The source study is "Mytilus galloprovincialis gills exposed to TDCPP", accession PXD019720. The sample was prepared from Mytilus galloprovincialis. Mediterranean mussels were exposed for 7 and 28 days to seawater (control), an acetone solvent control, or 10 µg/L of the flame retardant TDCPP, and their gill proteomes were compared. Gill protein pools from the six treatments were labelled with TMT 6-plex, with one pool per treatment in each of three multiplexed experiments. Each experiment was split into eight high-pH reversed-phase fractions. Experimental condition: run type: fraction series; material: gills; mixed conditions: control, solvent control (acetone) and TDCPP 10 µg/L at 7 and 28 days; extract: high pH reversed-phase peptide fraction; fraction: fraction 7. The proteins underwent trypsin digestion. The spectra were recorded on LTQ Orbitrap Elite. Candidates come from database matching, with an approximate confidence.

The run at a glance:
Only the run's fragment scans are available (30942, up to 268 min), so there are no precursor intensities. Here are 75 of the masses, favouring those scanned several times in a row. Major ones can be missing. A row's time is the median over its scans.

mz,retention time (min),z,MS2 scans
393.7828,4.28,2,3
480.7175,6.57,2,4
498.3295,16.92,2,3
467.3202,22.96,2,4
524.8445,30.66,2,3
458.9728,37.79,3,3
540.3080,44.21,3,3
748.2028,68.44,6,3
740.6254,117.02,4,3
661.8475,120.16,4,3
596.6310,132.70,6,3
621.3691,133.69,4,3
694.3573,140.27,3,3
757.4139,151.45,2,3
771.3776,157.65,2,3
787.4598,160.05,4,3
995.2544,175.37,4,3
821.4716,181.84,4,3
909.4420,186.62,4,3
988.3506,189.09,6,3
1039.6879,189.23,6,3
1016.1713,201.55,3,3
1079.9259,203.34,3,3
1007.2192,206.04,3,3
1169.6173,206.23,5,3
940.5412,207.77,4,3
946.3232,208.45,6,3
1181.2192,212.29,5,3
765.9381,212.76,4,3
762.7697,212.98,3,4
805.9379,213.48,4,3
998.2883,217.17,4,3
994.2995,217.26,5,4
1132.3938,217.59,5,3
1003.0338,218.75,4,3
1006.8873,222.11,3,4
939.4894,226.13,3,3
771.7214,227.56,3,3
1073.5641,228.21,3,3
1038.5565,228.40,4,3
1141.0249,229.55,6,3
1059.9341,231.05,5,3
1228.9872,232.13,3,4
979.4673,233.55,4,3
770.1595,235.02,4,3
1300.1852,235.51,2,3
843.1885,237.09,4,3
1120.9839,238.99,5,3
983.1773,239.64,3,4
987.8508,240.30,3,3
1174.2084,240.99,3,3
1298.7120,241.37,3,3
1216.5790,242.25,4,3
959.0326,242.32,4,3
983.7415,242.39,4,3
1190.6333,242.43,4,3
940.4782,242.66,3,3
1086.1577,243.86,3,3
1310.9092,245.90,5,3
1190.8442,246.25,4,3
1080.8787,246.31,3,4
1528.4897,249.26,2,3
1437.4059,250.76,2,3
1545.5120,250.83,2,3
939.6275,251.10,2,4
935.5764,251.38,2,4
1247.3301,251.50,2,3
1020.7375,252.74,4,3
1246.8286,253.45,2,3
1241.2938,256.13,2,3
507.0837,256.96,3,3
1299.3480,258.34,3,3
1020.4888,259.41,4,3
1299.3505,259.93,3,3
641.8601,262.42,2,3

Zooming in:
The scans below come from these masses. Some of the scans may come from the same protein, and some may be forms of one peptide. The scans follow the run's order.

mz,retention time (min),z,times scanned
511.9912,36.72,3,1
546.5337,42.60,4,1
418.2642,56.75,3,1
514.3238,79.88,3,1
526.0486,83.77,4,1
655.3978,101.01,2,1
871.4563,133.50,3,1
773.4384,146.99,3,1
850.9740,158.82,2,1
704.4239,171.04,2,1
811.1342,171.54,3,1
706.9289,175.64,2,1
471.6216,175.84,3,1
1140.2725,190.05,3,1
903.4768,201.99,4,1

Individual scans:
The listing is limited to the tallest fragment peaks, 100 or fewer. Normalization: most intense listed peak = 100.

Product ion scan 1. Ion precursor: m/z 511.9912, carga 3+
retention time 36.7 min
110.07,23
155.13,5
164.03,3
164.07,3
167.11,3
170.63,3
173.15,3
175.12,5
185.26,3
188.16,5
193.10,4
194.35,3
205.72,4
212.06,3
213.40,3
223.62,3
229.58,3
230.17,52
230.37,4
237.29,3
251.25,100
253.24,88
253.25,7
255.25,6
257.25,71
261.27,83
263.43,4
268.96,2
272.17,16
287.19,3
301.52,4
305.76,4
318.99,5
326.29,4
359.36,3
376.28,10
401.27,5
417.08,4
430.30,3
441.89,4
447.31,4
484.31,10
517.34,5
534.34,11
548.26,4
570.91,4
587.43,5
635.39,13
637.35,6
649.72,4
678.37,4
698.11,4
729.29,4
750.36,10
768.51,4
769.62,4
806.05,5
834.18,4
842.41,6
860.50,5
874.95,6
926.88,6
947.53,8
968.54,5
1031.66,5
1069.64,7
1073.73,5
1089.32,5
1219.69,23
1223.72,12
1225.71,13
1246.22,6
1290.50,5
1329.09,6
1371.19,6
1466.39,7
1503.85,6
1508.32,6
Call: (+229.16)-K(+229.16)SPQTSAK(+229.16)
Probability: 0.90
Also possible: none close
Source protein: MICAL-like protein (MGAL_10B047710, A0A8B6E5R3)
Fragment annotation: 230.17 is whole tag, 376.28 is y1, 447.31 is y2, 534.34 is y3, 587.43 is b1, 635.39 is y4, 860.50 is y6, 947.53 is y7, 1069.64 is b6-H2O

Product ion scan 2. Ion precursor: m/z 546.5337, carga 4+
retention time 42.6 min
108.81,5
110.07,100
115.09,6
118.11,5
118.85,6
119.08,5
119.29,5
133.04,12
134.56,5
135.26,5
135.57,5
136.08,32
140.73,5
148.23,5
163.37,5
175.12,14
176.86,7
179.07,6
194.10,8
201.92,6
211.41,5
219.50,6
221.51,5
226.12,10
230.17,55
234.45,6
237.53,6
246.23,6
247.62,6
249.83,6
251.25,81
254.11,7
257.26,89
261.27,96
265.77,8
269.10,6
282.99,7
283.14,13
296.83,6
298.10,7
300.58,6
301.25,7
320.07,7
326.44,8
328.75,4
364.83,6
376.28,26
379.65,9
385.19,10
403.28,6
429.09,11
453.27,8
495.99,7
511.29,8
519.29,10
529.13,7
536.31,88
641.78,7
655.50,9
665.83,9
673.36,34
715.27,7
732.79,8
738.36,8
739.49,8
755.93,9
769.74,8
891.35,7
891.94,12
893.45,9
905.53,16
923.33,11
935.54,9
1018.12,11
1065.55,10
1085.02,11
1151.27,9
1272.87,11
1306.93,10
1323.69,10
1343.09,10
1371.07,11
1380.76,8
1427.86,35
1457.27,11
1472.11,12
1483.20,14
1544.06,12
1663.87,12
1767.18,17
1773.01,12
Call: (+229.16)-K(+229.16)C(+57.02)SAC(+57.02)PQGYHC(+57.02)K(+229.16)
Probability: 0.99
Also possible: none close
Source protein: SCP domain-containing protein (MGAL_10B089594, A0A8B6ETA0)
Fragment annotation: 110.07 is H immonium, 133.04 is C(cam) immonium, 136.08 is Y immonium, 230.17 is whole tag, 283.14 is int(PQG), 376.28 is y1, 453.27 is b4++, 536.31 is y2, 665.83 is b8-NH3++, 673.36 is y3, 893.45 is y5, 905.53 is b4

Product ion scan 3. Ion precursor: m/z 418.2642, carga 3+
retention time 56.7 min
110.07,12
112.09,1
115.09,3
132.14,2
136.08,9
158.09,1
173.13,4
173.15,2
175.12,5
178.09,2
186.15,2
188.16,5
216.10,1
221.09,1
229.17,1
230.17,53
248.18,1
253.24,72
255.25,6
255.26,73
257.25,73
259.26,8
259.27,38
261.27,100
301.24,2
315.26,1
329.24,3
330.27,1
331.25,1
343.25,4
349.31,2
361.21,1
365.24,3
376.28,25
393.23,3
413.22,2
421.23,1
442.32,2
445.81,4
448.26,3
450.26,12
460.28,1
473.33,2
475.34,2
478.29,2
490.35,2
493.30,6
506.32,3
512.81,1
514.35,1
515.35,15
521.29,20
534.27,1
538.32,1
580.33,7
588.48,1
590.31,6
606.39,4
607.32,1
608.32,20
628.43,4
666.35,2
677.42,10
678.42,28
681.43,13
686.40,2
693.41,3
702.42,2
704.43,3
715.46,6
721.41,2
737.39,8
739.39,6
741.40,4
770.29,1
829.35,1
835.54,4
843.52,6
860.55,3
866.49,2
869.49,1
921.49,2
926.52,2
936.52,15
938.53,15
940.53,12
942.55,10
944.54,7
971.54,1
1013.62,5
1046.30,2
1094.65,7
Call: (+229.16)-YGASLRK(+229.16)
Probability: 0.99
Also possible: none close
Source protein: Large subunit ribosomal protein L37Ae (MGAL_10B028902, A0A8B6EP29)
Fragment annotation: 112.09 is R-NH3 immonium, 136.08 is Y immonium, 230.17 is whole tag, 365.24 is a1, 376.28 is y1, 393.23 is b1, 450.26 is b2, 493.30 is a3, 515.35 is y2-NH3, 521.29 is b3, 580.33 is a4, 590.31 is b4-H2O, 608.32 is b4, 628.43 is y3-NH3, 715.46 is y4-NH3, 721.41 is b5, 843.52 is y6-NH3, 860.55 is y6

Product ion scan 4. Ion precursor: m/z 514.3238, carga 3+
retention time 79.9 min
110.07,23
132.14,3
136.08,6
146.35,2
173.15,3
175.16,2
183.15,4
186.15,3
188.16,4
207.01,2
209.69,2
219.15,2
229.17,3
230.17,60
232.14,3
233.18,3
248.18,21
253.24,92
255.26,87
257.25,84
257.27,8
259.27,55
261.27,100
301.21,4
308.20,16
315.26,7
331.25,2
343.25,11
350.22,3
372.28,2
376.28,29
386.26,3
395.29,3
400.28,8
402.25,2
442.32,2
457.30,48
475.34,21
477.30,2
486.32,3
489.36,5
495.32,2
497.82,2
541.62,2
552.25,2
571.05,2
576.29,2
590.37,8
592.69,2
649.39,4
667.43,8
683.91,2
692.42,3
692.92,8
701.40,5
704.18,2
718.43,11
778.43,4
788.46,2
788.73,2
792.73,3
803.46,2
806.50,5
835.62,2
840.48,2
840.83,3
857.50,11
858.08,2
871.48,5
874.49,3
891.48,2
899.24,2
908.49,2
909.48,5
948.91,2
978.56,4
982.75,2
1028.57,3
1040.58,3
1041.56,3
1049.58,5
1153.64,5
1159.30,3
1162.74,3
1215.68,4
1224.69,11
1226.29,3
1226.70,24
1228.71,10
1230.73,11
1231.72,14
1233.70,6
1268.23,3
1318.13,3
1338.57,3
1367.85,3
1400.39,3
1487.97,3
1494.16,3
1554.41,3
Call: (+229.16)-LNPIRQDVK(+229.16)
Probability: 0.99
Also possible: none close
Source protein: Inorganic pyrophosphatase (MGAL_10B029702, A0A8B6HD25)
Fragment annotation: 230.17 is whole tag, 315.26 is a1, 343.25 is b1, 376.28 is y1, 457.30 is b2, 475.34 is y2, 590.37 is y3, 667.43 is b4, 701.40 is y4-NH3, 718.43 is y4, 806.50 is b5-NH3, 857.50 is y5-NH3, 1049.58 is b7-NH3

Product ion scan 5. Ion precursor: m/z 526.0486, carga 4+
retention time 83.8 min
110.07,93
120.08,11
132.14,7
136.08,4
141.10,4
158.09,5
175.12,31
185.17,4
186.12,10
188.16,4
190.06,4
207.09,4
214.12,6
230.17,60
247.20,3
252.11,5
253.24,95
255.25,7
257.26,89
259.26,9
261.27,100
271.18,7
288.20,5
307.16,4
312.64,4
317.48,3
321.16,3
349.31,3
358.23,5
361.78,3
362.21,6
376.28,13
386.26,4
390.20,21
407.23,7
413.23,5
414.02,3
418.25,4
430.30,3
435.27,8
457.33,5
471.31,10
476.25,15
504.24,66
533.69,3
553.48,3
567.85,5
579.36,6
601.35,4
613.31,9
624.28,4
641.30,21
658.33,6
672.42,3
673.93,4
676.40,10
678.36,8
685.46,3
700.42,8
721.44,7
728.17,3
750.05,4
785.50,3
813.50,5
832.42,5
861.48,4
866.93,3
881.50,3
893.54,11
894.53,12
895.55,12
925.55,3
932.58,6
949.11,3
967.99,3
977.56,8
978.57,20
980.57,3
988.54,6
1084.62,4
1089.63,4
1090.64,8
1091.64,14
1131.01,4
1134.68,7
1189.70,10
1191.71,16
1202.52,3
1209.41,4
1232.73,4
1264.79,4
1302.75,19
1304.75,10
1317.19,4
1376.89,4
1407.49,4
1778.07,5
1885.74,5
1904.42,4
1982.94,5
Call: (+229.16)-C(+57.02)NHNVIVK(+229.16)NEFLR
Probability: 0.99
Also possible: none close
Source protein: SCP domain-containing protein (MGAL_10B089594, A0A8B6ETA0)
Fragment annotation: 110.07 is H immonium, 120.08 is F immonium, 158.09 is y1-NH3, 175.12 is y1, 230.17 is whole tag, 271.18 is y2-NH3, 288.20 is y2, 312.64 is b3-NH3++, 321.16 is b3++, 362.21 is a1, 390.20 is b1, 418.25 is y3-NH3, 435.27 is y3, 476.25 is a2, 504.24 is b2, 567.85 is y7++, 601.35 is int(K(+229.16)NE), 613.31 is a3, 624.28 is b3-NH3, 641.30 is b3, 673.93 is y9++, 678.36 is y5, 700.42 is int(VK(+229.16)NE), 1134.68 is y7

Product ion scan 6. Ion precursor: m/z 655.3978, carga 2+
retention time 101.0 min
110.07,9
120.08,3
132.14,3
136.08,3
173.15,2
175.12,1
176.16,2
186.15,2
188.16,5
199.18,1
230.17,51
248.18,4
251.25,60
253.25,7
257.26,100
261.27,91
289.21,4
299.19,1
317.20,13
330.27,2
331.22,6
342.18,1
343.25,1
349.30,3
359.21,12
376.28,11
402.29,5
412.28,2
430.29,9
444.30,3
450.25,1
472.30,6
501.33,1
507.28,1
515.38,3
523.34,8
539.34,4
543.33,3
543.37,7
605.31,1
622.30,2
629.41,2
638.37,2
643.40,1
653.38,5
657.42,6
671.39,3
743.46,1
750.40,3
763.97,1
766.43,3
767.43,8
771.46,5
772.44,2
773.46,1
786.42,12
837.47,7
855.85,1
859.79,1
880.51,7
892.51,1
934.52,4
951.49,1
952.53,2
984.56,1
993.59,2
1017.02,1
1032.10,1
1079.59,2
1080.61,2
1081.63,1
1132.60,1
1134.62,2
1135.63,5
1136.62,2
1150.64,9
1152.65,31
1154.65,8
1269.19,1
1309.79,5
Call: (+229.16)-SILNNYK(+229.16)
Probability: 0.99
Also possible: none close
Source protein: MACPF domain-containing protein (MGAL_10B041098, A0A8B6H884)
Fragment annotation: 136.08 is Y immonium, 230.17 is whole tag, 289.21 is a1, 317.20 is b1, 376.28 is y1, 402.29 is a2, 412.28 is b2-H2O, 430.29 is b2, 515.38 is a3, 539.34 is y2, 543.37 is b3, 653.38 is y3, 657.42 is b4, 743.46 is a5, 750.40 is y4-NH3, 767.43 is y4, 771.46 is b5, 880.51 is y5, 934.52 is b6, 993.59 is y6, 1309.79 is prec
Likely also present: (+229.16)-EIAQDFK(+229.16) (2+), giving 472.30 is b2, 523.34 is y2, 543.33 is b3, 638.37 is y3, 671.39 is b4, 766.43 is y4, 786.42 is b5, 837.47 is y5

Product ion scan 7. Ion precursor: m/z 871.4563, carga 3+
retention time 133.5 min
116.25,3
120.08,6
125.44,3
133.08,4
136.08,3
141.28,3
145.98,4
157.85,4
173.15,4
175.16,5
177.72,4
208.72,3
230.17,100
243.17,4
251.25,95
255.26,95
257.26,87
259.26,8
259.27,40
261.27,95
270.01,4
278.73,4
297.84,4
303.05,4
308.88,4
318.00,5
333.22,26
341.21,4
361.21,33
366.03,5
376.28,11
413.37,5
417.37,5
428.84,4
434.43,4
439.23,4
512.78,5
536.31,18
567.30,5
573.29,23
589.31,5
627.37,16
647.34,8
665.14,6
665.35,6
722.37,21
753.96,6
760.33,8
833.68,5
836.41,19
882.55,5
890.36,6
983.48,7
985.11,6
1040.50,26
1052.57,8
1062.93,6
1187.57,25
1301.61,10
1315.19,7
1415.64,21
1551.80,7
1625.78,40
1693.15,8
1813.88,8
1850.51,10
Call: (+229.16)-MPDGK(+229.16)PLNNFGFNGEC(+57.02)K(+229.16)
Probability: 0.99
Also possible: none close
Source protein: Inorganic pyrophosphatase (MGAL_10B029702, A0A8B6HD25)
Fragment annotation: 120.08 is F immonium, 230.17 is whole tag, 333.22 is a1, 361.21 is b1, 376.28 is y1, 439.23 is int(PLNN), 536.31 is y2, 573.29 is b3, 627.37 is int(PDGK(+229.16)), 647.34 is y3-H2O, 665.35 is y3, 722.37 is y4, 836.41 is y5, 983.48 is y6, 1040.50 is y7, 1187.57 is y8, 1301.61 is y9, 1415.64 is y10, 1625.78 is y12

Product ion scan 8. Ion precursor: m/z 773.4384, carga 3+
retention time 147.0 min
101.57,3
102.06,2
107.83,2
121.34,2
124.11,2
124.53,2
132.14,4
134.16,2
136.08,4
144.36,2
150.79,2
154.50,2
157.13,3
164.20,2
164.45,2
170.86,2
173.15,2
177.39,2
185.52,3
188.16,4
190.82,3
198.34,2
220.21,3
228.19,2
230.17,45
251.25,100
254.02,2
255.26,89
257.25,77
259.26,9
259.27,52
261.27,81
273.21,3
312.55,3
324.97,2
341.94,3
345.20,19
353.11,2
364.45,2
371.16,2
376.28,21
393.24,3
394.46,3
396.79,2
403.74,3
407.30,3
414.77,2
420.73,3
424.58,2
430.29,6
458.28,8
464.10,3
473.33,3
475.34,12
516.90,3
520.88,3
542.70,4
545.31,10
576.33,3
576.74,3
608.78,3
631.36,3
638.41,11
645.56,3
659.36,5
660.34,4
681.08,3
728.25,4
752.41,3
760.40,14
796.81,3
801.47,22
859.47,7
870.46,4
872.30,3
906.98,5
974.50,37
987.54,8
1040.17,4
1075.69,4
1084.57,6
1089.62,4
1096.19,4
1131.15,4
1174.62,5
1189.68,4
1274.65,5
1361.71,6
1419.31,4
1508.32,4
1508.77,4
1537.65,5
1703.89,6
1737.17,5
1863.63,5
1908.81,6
Call: (+229.16)-DISNTVDK(+229.16)WYYVK(+229.16)
Probability: 0.99
Also possible: none close
Source protein: Inorganic pyrophosphatase (MGAL_10B029702, A0A8B6HD25)
Fragment annotation: 136.08 is Y immonium, 230.17 is whole tag, 345.20 is b1, 376.28 is y1, 430.29 is a2, 458.28 is b2, 475.34 is y2, 545.31 is b3, 631.36 is a4, 638.41 is y3, 659.36 is b4, 760.40 is b5, 801.47 is y4, 859.47 is b6, 974.50 is b7, 987.54 is y5

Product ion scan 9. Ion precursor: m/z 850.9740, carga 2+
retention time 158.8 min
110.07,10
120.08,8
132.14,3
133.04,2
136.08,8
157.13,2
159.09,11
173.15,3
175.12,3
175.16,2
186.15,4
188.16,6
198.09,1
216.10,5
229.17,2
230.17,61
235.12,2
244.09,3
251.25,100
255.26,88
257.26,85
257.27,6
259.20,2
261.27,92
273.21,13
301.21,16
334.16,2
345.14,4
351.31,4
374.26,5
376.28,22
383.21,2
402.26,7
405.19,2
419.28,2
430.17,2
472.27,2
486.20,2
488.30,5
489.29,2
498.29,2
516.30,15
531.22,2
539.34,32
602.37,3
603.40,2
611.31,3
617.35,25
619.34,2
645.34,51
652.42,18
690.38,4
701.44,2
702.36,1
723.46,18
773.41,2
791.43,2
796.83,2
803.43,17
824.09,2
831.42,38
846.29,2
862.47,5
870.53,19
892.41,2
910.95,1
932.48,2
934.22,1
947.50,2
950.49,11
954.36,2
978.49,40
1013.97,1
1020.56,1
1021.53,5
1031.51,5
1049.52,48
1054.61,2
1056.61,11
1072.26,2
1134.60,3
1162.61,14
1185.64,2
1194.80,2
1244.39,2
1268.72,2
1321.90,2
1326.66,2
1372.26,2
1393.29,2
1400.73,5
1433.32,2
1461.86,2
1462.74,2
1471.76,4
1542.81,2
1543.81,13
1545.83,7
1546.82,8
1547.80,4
Call: (+229.16)-ATNEWFAIYK(+229.16)
Probability: 0.99
Also possible: none close
Source protein: Inorganic pyrophosphatase (MGAL_10B029702, A0A8B6HD25)
Fragment annotation: 120.08 is F immonium, 136.08 is Y immonium, 159.09 is W immonium, 230.17 is whole tag, 273.21 is a1, 301.21 is b1, 345.14 is int(TNE), 374.26 is a2, 376.28 is y1, 402.26 is b2, 405.19 is int(WFA), 430.17 is int(NEW), 488.30 is a3, 498.29 is b3-H2O, 516.30 is b3, 531.22 is int(TNEW), 539.34 is y2, 617.35 is a4, 645.34 is b4, 652.42 is y3, 723.46 is y4, 803.43 is a5, 831.42 is b5, 870.53 is y5, 950.49 is a6, 978.49 is b6, 1021.53 is a7, 1031.51 is b7-H2O, 1049.52 is b7, 1056.61 is y6, 1162.61 is b8
Likely also present: (+229.16)-TTGIVMDSGDGVSHTVPIYEGYALPHAILR (4+), giving 175.12 is y1, 489.29 is b3, 602.37 is b4, 701.44 is b5, 947.50 is b7

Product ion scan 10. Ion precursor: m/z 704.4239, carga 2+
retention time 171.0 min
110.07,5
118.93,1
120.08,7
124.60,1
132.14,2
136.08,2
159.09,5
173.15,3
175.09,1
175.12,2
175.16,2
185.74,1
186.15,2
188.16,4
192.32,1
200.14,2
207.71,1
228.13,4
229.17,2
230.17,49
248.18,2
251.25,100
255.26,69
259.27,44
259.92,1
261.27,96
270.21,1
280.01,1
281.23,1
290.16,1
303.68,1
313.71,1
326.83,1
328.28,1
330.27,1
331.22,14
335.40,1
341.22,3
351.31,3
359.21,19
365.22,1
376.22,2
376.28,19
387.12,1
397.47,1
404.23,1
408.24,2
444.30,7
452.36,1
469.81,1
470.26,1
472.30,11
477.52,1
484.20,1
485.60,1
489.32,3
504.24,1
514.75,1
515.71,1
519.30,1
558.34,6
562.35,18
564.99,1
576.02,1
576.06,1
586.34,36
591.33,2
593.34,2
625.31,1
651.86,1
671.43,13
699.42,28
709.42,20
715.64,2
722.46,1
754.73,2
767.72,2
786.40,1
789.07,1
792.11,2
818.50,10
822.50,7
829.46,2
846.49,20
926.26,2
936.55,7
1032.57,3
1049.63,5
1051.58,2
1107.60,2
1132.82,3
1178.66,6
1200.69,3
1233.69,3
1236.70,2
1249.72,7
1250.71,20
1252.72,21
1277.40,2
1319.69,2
Call: (+229.16)-ELNLFWK(+229.16)
Probability: 0.99
Also possible: none close
Source protein: Mab-21-like nucleotidyltransferase domain-containing protein (MGAL_10B028545, A0A8B6GA12)
Fragment annotation: 120.08 is F immonium, 159.09 is W immonium, 230.17 is whole tag, 331.22 is a1, 341.22 is int(LNL), 359.21 is b1, 376.28 is y1, 444.30 is a2, 472.30 is b2, 558.34 is a3, 562.35 is y2, 586.34 is b3, 671.43 is a4, 699.42 is b4, 709.42 is y3, 818.50 is a5, 822.50 is y4, 829.46 is b5-NH3, 846.49 is b5, 936.55 is y5, 1032.57 is b6, 1049.63 is y6

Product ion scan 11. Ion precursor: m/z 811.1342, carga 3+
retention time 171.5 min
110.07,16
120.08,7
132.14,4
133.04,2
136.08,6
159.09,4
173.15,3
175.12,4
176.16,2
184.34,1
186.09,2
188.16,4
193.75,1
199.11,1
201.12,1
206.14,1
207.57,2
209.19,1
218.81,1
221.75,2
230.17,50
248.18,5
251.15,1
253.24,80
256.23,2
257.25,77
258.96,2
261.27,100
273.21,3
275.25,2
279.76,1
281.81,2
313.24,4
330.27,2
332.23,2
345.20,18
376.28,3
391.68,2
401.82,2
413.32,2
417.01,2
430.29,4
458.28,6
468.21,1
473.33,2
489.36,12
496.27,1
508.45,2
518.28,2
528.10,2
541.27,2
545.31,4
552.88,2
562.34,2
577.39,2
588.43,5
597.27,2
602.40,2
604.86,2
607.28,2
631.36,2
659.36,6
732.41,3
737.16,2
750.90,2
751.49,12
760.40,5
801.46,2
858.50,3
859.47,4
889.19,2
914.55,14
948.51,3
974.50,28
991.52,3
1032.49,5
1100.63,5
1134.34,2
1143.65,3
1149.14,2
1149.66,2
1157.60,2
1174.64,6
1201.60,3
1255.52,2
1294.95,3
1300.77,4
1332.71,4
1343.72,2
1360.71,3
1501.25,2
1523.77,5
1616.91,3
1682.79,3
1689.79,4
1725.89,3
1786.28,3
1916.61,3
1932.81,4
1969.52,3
Compared with scan 8, this peptide measures about 113.09 Da heavier. The peaks in common include scan 8's b1, b2, b3, b4, b5, b6 and b7. Shifted by that mass: scan 8's y1 to 489.36 (y2 here), y2 to 588.43 (y3 here), y3 to 751.49 (y4 here), y4 to 914.55 (y5 here), y5 to 1100.63 (y6 here).
Call: (+229.16)-DISNTVDK(+229.16)WYYVK(+229.16)L
Probability: 0.99
Also possible: none close
Source protein: Inorganic pyrophosphatase (MGAL_10B029702, A0A8B6HD25)
Fragment annotation: 136.08 is Y immonium, 159.09 is W immonium, 230.17 is whole tag, 345.20 is b1, 430.29 is a2, 458.28 is b2, 489.36 is y2, 545.31 is b3, 588.43 is y3, 631.36 is a4, 659.36 is b4, 732.41 is a5, 750.90 is b9-NH3++, 751.49 is y4, 760.40 is b5, 859.47 is b6, 914.55 is y5, 974.50 is b7, 1100.63 is y6

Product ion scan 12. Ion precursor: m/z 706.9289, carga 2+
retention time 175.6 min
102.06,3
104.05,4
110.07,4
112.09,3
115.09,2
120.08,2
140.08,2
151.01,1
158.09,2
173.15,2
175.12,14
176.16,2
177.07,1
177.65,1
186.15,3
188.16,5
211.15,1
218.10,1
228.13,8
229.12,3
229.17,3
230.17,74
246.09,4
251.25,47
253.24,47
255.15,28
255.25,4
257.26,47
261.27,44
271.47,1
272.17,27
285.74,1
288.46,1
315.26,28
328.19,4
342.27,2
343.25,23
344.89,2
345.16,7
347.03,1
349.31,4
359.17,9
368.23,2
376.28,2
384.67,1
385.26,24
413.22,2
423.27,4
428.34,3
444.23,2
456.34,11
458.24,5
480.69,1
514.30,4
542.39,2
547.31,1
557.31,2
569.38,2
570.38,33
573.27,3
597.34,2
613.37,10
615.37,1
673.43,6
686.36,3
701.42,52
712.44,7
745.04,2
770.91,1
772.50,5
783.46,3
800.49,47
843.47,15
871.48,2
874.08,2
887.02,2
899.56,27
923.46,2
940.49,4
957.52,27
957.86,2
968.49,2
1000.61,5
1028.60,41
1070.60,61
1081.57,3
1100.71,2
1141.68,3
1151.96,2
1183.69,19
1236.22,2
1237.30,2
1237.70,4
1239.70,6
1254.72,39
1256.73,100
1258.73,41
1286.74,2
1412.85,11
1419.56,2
Call: (+229.16)-ILNMVVEIPR
Probability: 0.99
Also possible: none close
Source protein: Inorganic pyrophosphatase (MGAL_10B029702, A0A8B6HD25)
Fragment annotation: 102.06 is E immonium, 104.05 is M immonium, 112.09 is R-NH3 immonium, 158.09 is y1-NH3, 175.12 is y1, 211.15 is int(IP), 218.10 is int(NM-CO), 228.13 is int(LN), 229.12 is int(VE), 230.17 is whole tag, 246.09 is int(NM), 255.15 is y2-NH3, 272.17 is y2, 315.26 is a1, 328.19 is int(VVE), 343.25 is b1, 345.16 is int(NMV), 359.17 is int(LNM), 368.23 is y3-NH3, 385.26 is y3, 428.34 is a2, 444.23 is int(NMVV), 456.34 is b2, 458.24 is int(LNMV), 514.30 is y4, 542.39 is a3, 570.38 is b3, 613.37 is y5, 673.43 is a4, 701.42 is b4, 712.44 is y6, 772.50 is a5, 783.46 is b5-NH3, 800.49 is b5, 843.47 is y7, 899.56 is b6, 940.49 is y8-NH3, 957.52 is y8, 1000.61 is a7, 1028.60 is b7, 1070.60 is y9, 1141.68 is b8, 1412.85 is prec

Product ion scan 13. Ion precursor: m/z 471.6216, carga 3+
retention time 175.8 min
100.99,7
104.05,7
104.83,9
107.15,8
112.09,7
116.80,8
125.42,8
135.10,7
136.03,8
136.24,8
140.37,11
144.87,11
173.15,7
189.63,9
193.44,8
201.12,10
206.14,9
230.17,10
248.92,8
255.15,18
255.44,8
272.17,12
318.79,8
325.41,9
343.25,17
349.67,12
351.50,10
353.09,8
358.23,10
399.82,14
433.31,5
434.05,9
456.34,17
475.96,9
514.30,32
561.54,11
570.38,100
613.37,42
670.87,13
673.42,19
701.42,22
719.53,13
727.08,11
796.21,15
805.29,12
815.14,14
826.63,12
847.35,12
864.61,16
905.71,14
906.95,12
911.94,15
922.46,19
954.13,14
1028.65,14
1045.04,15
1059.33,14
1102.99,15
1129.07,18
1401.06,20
The same neutral mass as scan 12, at another charge and at about the same time. Recurring here: that scan's b1, b2, b3, b4, y2, y4 and y5.
Call: (+229.16)-ILNMVVEIPR
Probability: 0.99
Also possible: none close
Source protein: Inorganic pyrophosphatase (MGAL_10B029702, A0A8B6HD25)
Fragment annotation: 104.05 is M immonium, 112.09 is R-NH3 immonium, 230.17 is whole tag, 255.15 is y2-NH3, 272.17 is y2, 343.25 is b1, 456.34 is b2, 514.30 is y4, 570.38 is b3, 613.37 is y5, 673.42 is a4, 701.42 is b4

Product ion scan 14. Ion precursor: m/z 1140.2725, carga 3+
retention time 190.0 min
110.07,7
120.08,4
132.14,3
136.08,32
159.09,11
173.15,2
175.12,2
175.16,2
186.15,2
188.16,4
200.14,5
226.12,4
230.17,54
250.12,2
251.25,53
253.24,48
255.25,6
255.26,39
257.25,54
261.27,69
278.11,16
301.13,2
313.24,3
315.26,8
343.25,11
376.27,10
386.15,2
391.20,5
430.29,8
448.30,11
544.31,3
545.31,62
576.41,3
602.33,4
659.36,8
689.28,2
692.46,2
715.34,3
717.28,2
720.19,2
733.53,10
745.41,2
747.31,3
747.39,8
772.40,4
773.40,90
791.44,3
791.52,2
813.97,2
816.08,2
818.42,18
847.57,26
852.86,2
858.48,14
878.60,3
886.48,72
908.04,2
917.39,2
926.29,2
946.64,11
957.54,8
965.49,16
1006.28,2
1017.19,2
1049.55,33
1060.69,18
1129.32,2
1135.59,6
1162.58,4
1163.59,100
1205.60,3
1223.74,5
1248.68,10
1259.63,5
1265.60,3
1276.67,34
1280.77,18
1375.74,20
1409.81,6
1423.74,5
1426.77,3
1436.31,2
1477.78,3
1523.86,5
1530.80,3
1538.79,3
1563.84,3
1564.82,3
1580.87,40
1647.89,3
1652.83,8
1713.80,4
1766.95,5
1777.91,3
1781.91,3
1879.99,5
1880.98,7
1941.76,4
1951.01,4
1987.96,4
Call: (+229.16)-ISN(+0.98)GGNIYNIVYNWGNEGYNVNK(+229.16)K(+229.16)
Probability: 0.99
Also possible: none close
Source protein: SCP domain-containing protein (MGAL_10B089594, A0A8B6ETA0)
Fragment annotation: 136.08 is Y immonium, 159.09 is W immonium, 230.17 is whole tag, 250.12 is int(YN-CO), 278.11 is int(YN), 301.13 is int(NW), 315.26 is a1, 343.25 is b1, 376.27 is y1, 391.20 is int(NIY), 430.29 is b2, 545.31 is b3, 602.33 is b4, 659.36 is b5, 733.53 is y2, 745.41 is a6, 773.40 is b6, 847.57 is y3, 858.48 is a7, 886.48 is b7, 946.64 is y4, 1049.55 is b8, 1060.69 is y5, 1135.59 is a9, 1163.59 is b9, 1223.74 is y6, 1248.68 is a10, 1276.67 is b10, 1280.77 is y7, 1375.74 is b11, 1409.81 is y8, 1523.86 is y9, 1538.79 is b12, 1563.84 is y10-NH3, 1580.87 is y10, 1652.83 is b13, 1766.95 is y11

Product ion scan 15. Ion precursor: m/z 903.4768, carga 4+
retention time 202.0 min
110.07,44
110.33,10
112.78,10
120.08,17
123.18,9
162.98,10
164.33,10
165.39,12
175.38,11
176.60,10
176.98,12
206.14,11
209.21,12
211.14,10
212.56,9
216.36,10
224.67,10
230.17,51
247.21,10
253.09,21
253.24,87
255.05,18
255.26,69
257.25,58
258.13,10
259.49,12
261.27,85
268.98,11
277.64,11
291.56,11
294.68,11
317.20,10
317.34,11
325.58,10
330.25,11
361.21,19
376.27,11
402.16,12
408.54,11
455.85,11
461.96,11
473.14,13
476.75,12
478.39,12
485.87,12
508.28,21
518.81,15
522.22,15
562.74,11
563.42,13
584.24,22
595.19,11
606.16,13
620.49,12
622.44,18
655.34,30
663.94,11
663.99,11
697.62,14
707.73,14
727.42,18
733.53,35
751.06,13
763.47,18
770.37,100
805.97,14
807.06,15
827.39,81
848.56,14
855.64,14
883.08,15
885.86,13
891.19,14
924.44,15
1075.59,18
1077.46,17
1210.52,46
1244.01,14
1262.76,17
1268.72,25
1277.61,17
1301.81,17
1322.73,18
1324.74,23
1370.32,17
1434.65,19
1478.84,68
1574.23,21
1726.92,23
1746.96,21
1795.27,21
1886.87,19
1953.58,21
Call: (+229.16)-MFFN(+0.98)GPNGNIISPFHDIPLYADADK(+229.16)K(+229.16) at M+1
Probability: 0.55
Also possible: anything else - 0.45
Source protein: Inorganic pyrophosphatase (MGAL_10B029702, A0A8B6HD25), if the peptide is right
Fragment annotation: 110.07 is H immonium, 120.08 is F immonium, 230.17 is whole tag, 361.21 is b1, 376.27 is y1, 508.28 is b2, 655.34 is b3, 733.53 is y2, 770.37 is b4, 827.39 is b5, 848.56 is y3, 924.44 is b6, 1268.72 is y7, 1478.84 is y9, 1886.87 is b15-NH3

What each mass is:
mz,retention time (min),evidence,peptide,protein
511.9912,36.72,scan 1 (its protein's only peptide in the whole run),(+229.16)-K(+229.16)SPQTSAK(+229.16),MICAL-like protein (A0A8B6E5R3) (rests on one peptide)
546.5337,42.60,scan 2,(+229.16)-K(+229.16)C(+57.02)SAC(+57.02)PQGYHC(+57.02)K(+229.16),SCP domain-containing protein (A0A8B6ETA0)
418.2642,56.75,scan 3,(+229.16)-YGASLRK(+229.16),Large subunit ribosomal protein L37Ae (A0A8B6EP29)
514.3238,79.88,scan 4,(+229.16)-LNPIRQDVK(+229.16),Inorganic pyrophosphatase (A0A8B6HD25)
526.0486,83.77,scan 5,(+229.16)-C(+57.02)NHNVIVK(+229.16)NEFLR,SCP domain-containing protein (A0A8B6ETA0)
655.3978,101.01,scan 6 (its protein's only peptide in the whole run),(+229.16)-SILNNYK(+229.16),MACPF domain-containing protein (A0A8B6H884) (rests on one peptide)
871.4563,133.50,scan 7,(+229.16)-MPDGK(+229.16)PLNNFGFNGEC(+57.02)K(+229.16),Inorganic pyrophosphatase (A0A8B6HD25)
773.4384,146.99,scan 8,(+229.16)-DISNTVDK(+229.16)WYYVK(+229.16),Inorganic pyrophosphatase (A0A8B6HD25)
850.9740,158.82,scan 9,(+229.16)-ATNEWFAIYK(+229.16),Inorganic pyrophosphatase (A0A8B6HD25)
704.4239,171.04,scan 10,(+229.16)-ELNLFWK(+229.16),Mab-21-like nucleotidyltransferase domain-containing protein (A0A8B6GA12)
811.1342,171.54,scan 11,(+229.16)-DISNTVDK(+229.16)WYYVK(+229.16)L,Inorganic pyrophosphatase (A0A8B6HD25)
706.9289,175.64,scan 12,(+229.16)-ILNMVVEIPR,Inorganic pyrophosphatase (A0A8B6HD25)
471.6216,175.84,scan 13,(+229.16)-ILNMVVEIPR,Inorganic pyrophosphatase (A0A8B6HD25)
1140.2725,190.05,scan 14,(+229.16)-ISN(+0.98)GGNIYNIVYNWGNEGYNVNK(+229.16)K(+229.16),SCP domain-containing protein (A0A8B6ETA0)
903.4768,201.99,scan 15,(+229.16)-MFFN(+0.98)GPNGNIISPFHDIPLYADADK(+229.16)K(+229.16) at M+1 (uncertain),"Inorganic pyrophosphatase (A0A8B6HD25), if the peptide is right"

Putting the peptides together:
- Scans 2, 5 and 14: 3 peptides of SCP domain-containing protein (MGAL_10B089594, A0A8B6ETA0). These scans cover residues 187-198, 424-447 and 461-473 of its 494 residues.
- Scans 4, 7, 8, 9, 11, 12 and 13: 6 peptides of Inorganic pyrophosphatase (MGAL_10B029702, A0A8B6HD25). These scans cover residues 92-101, 115-123, 234-260 and 323-336 of its 336 residues. Scan 15 may belong here too.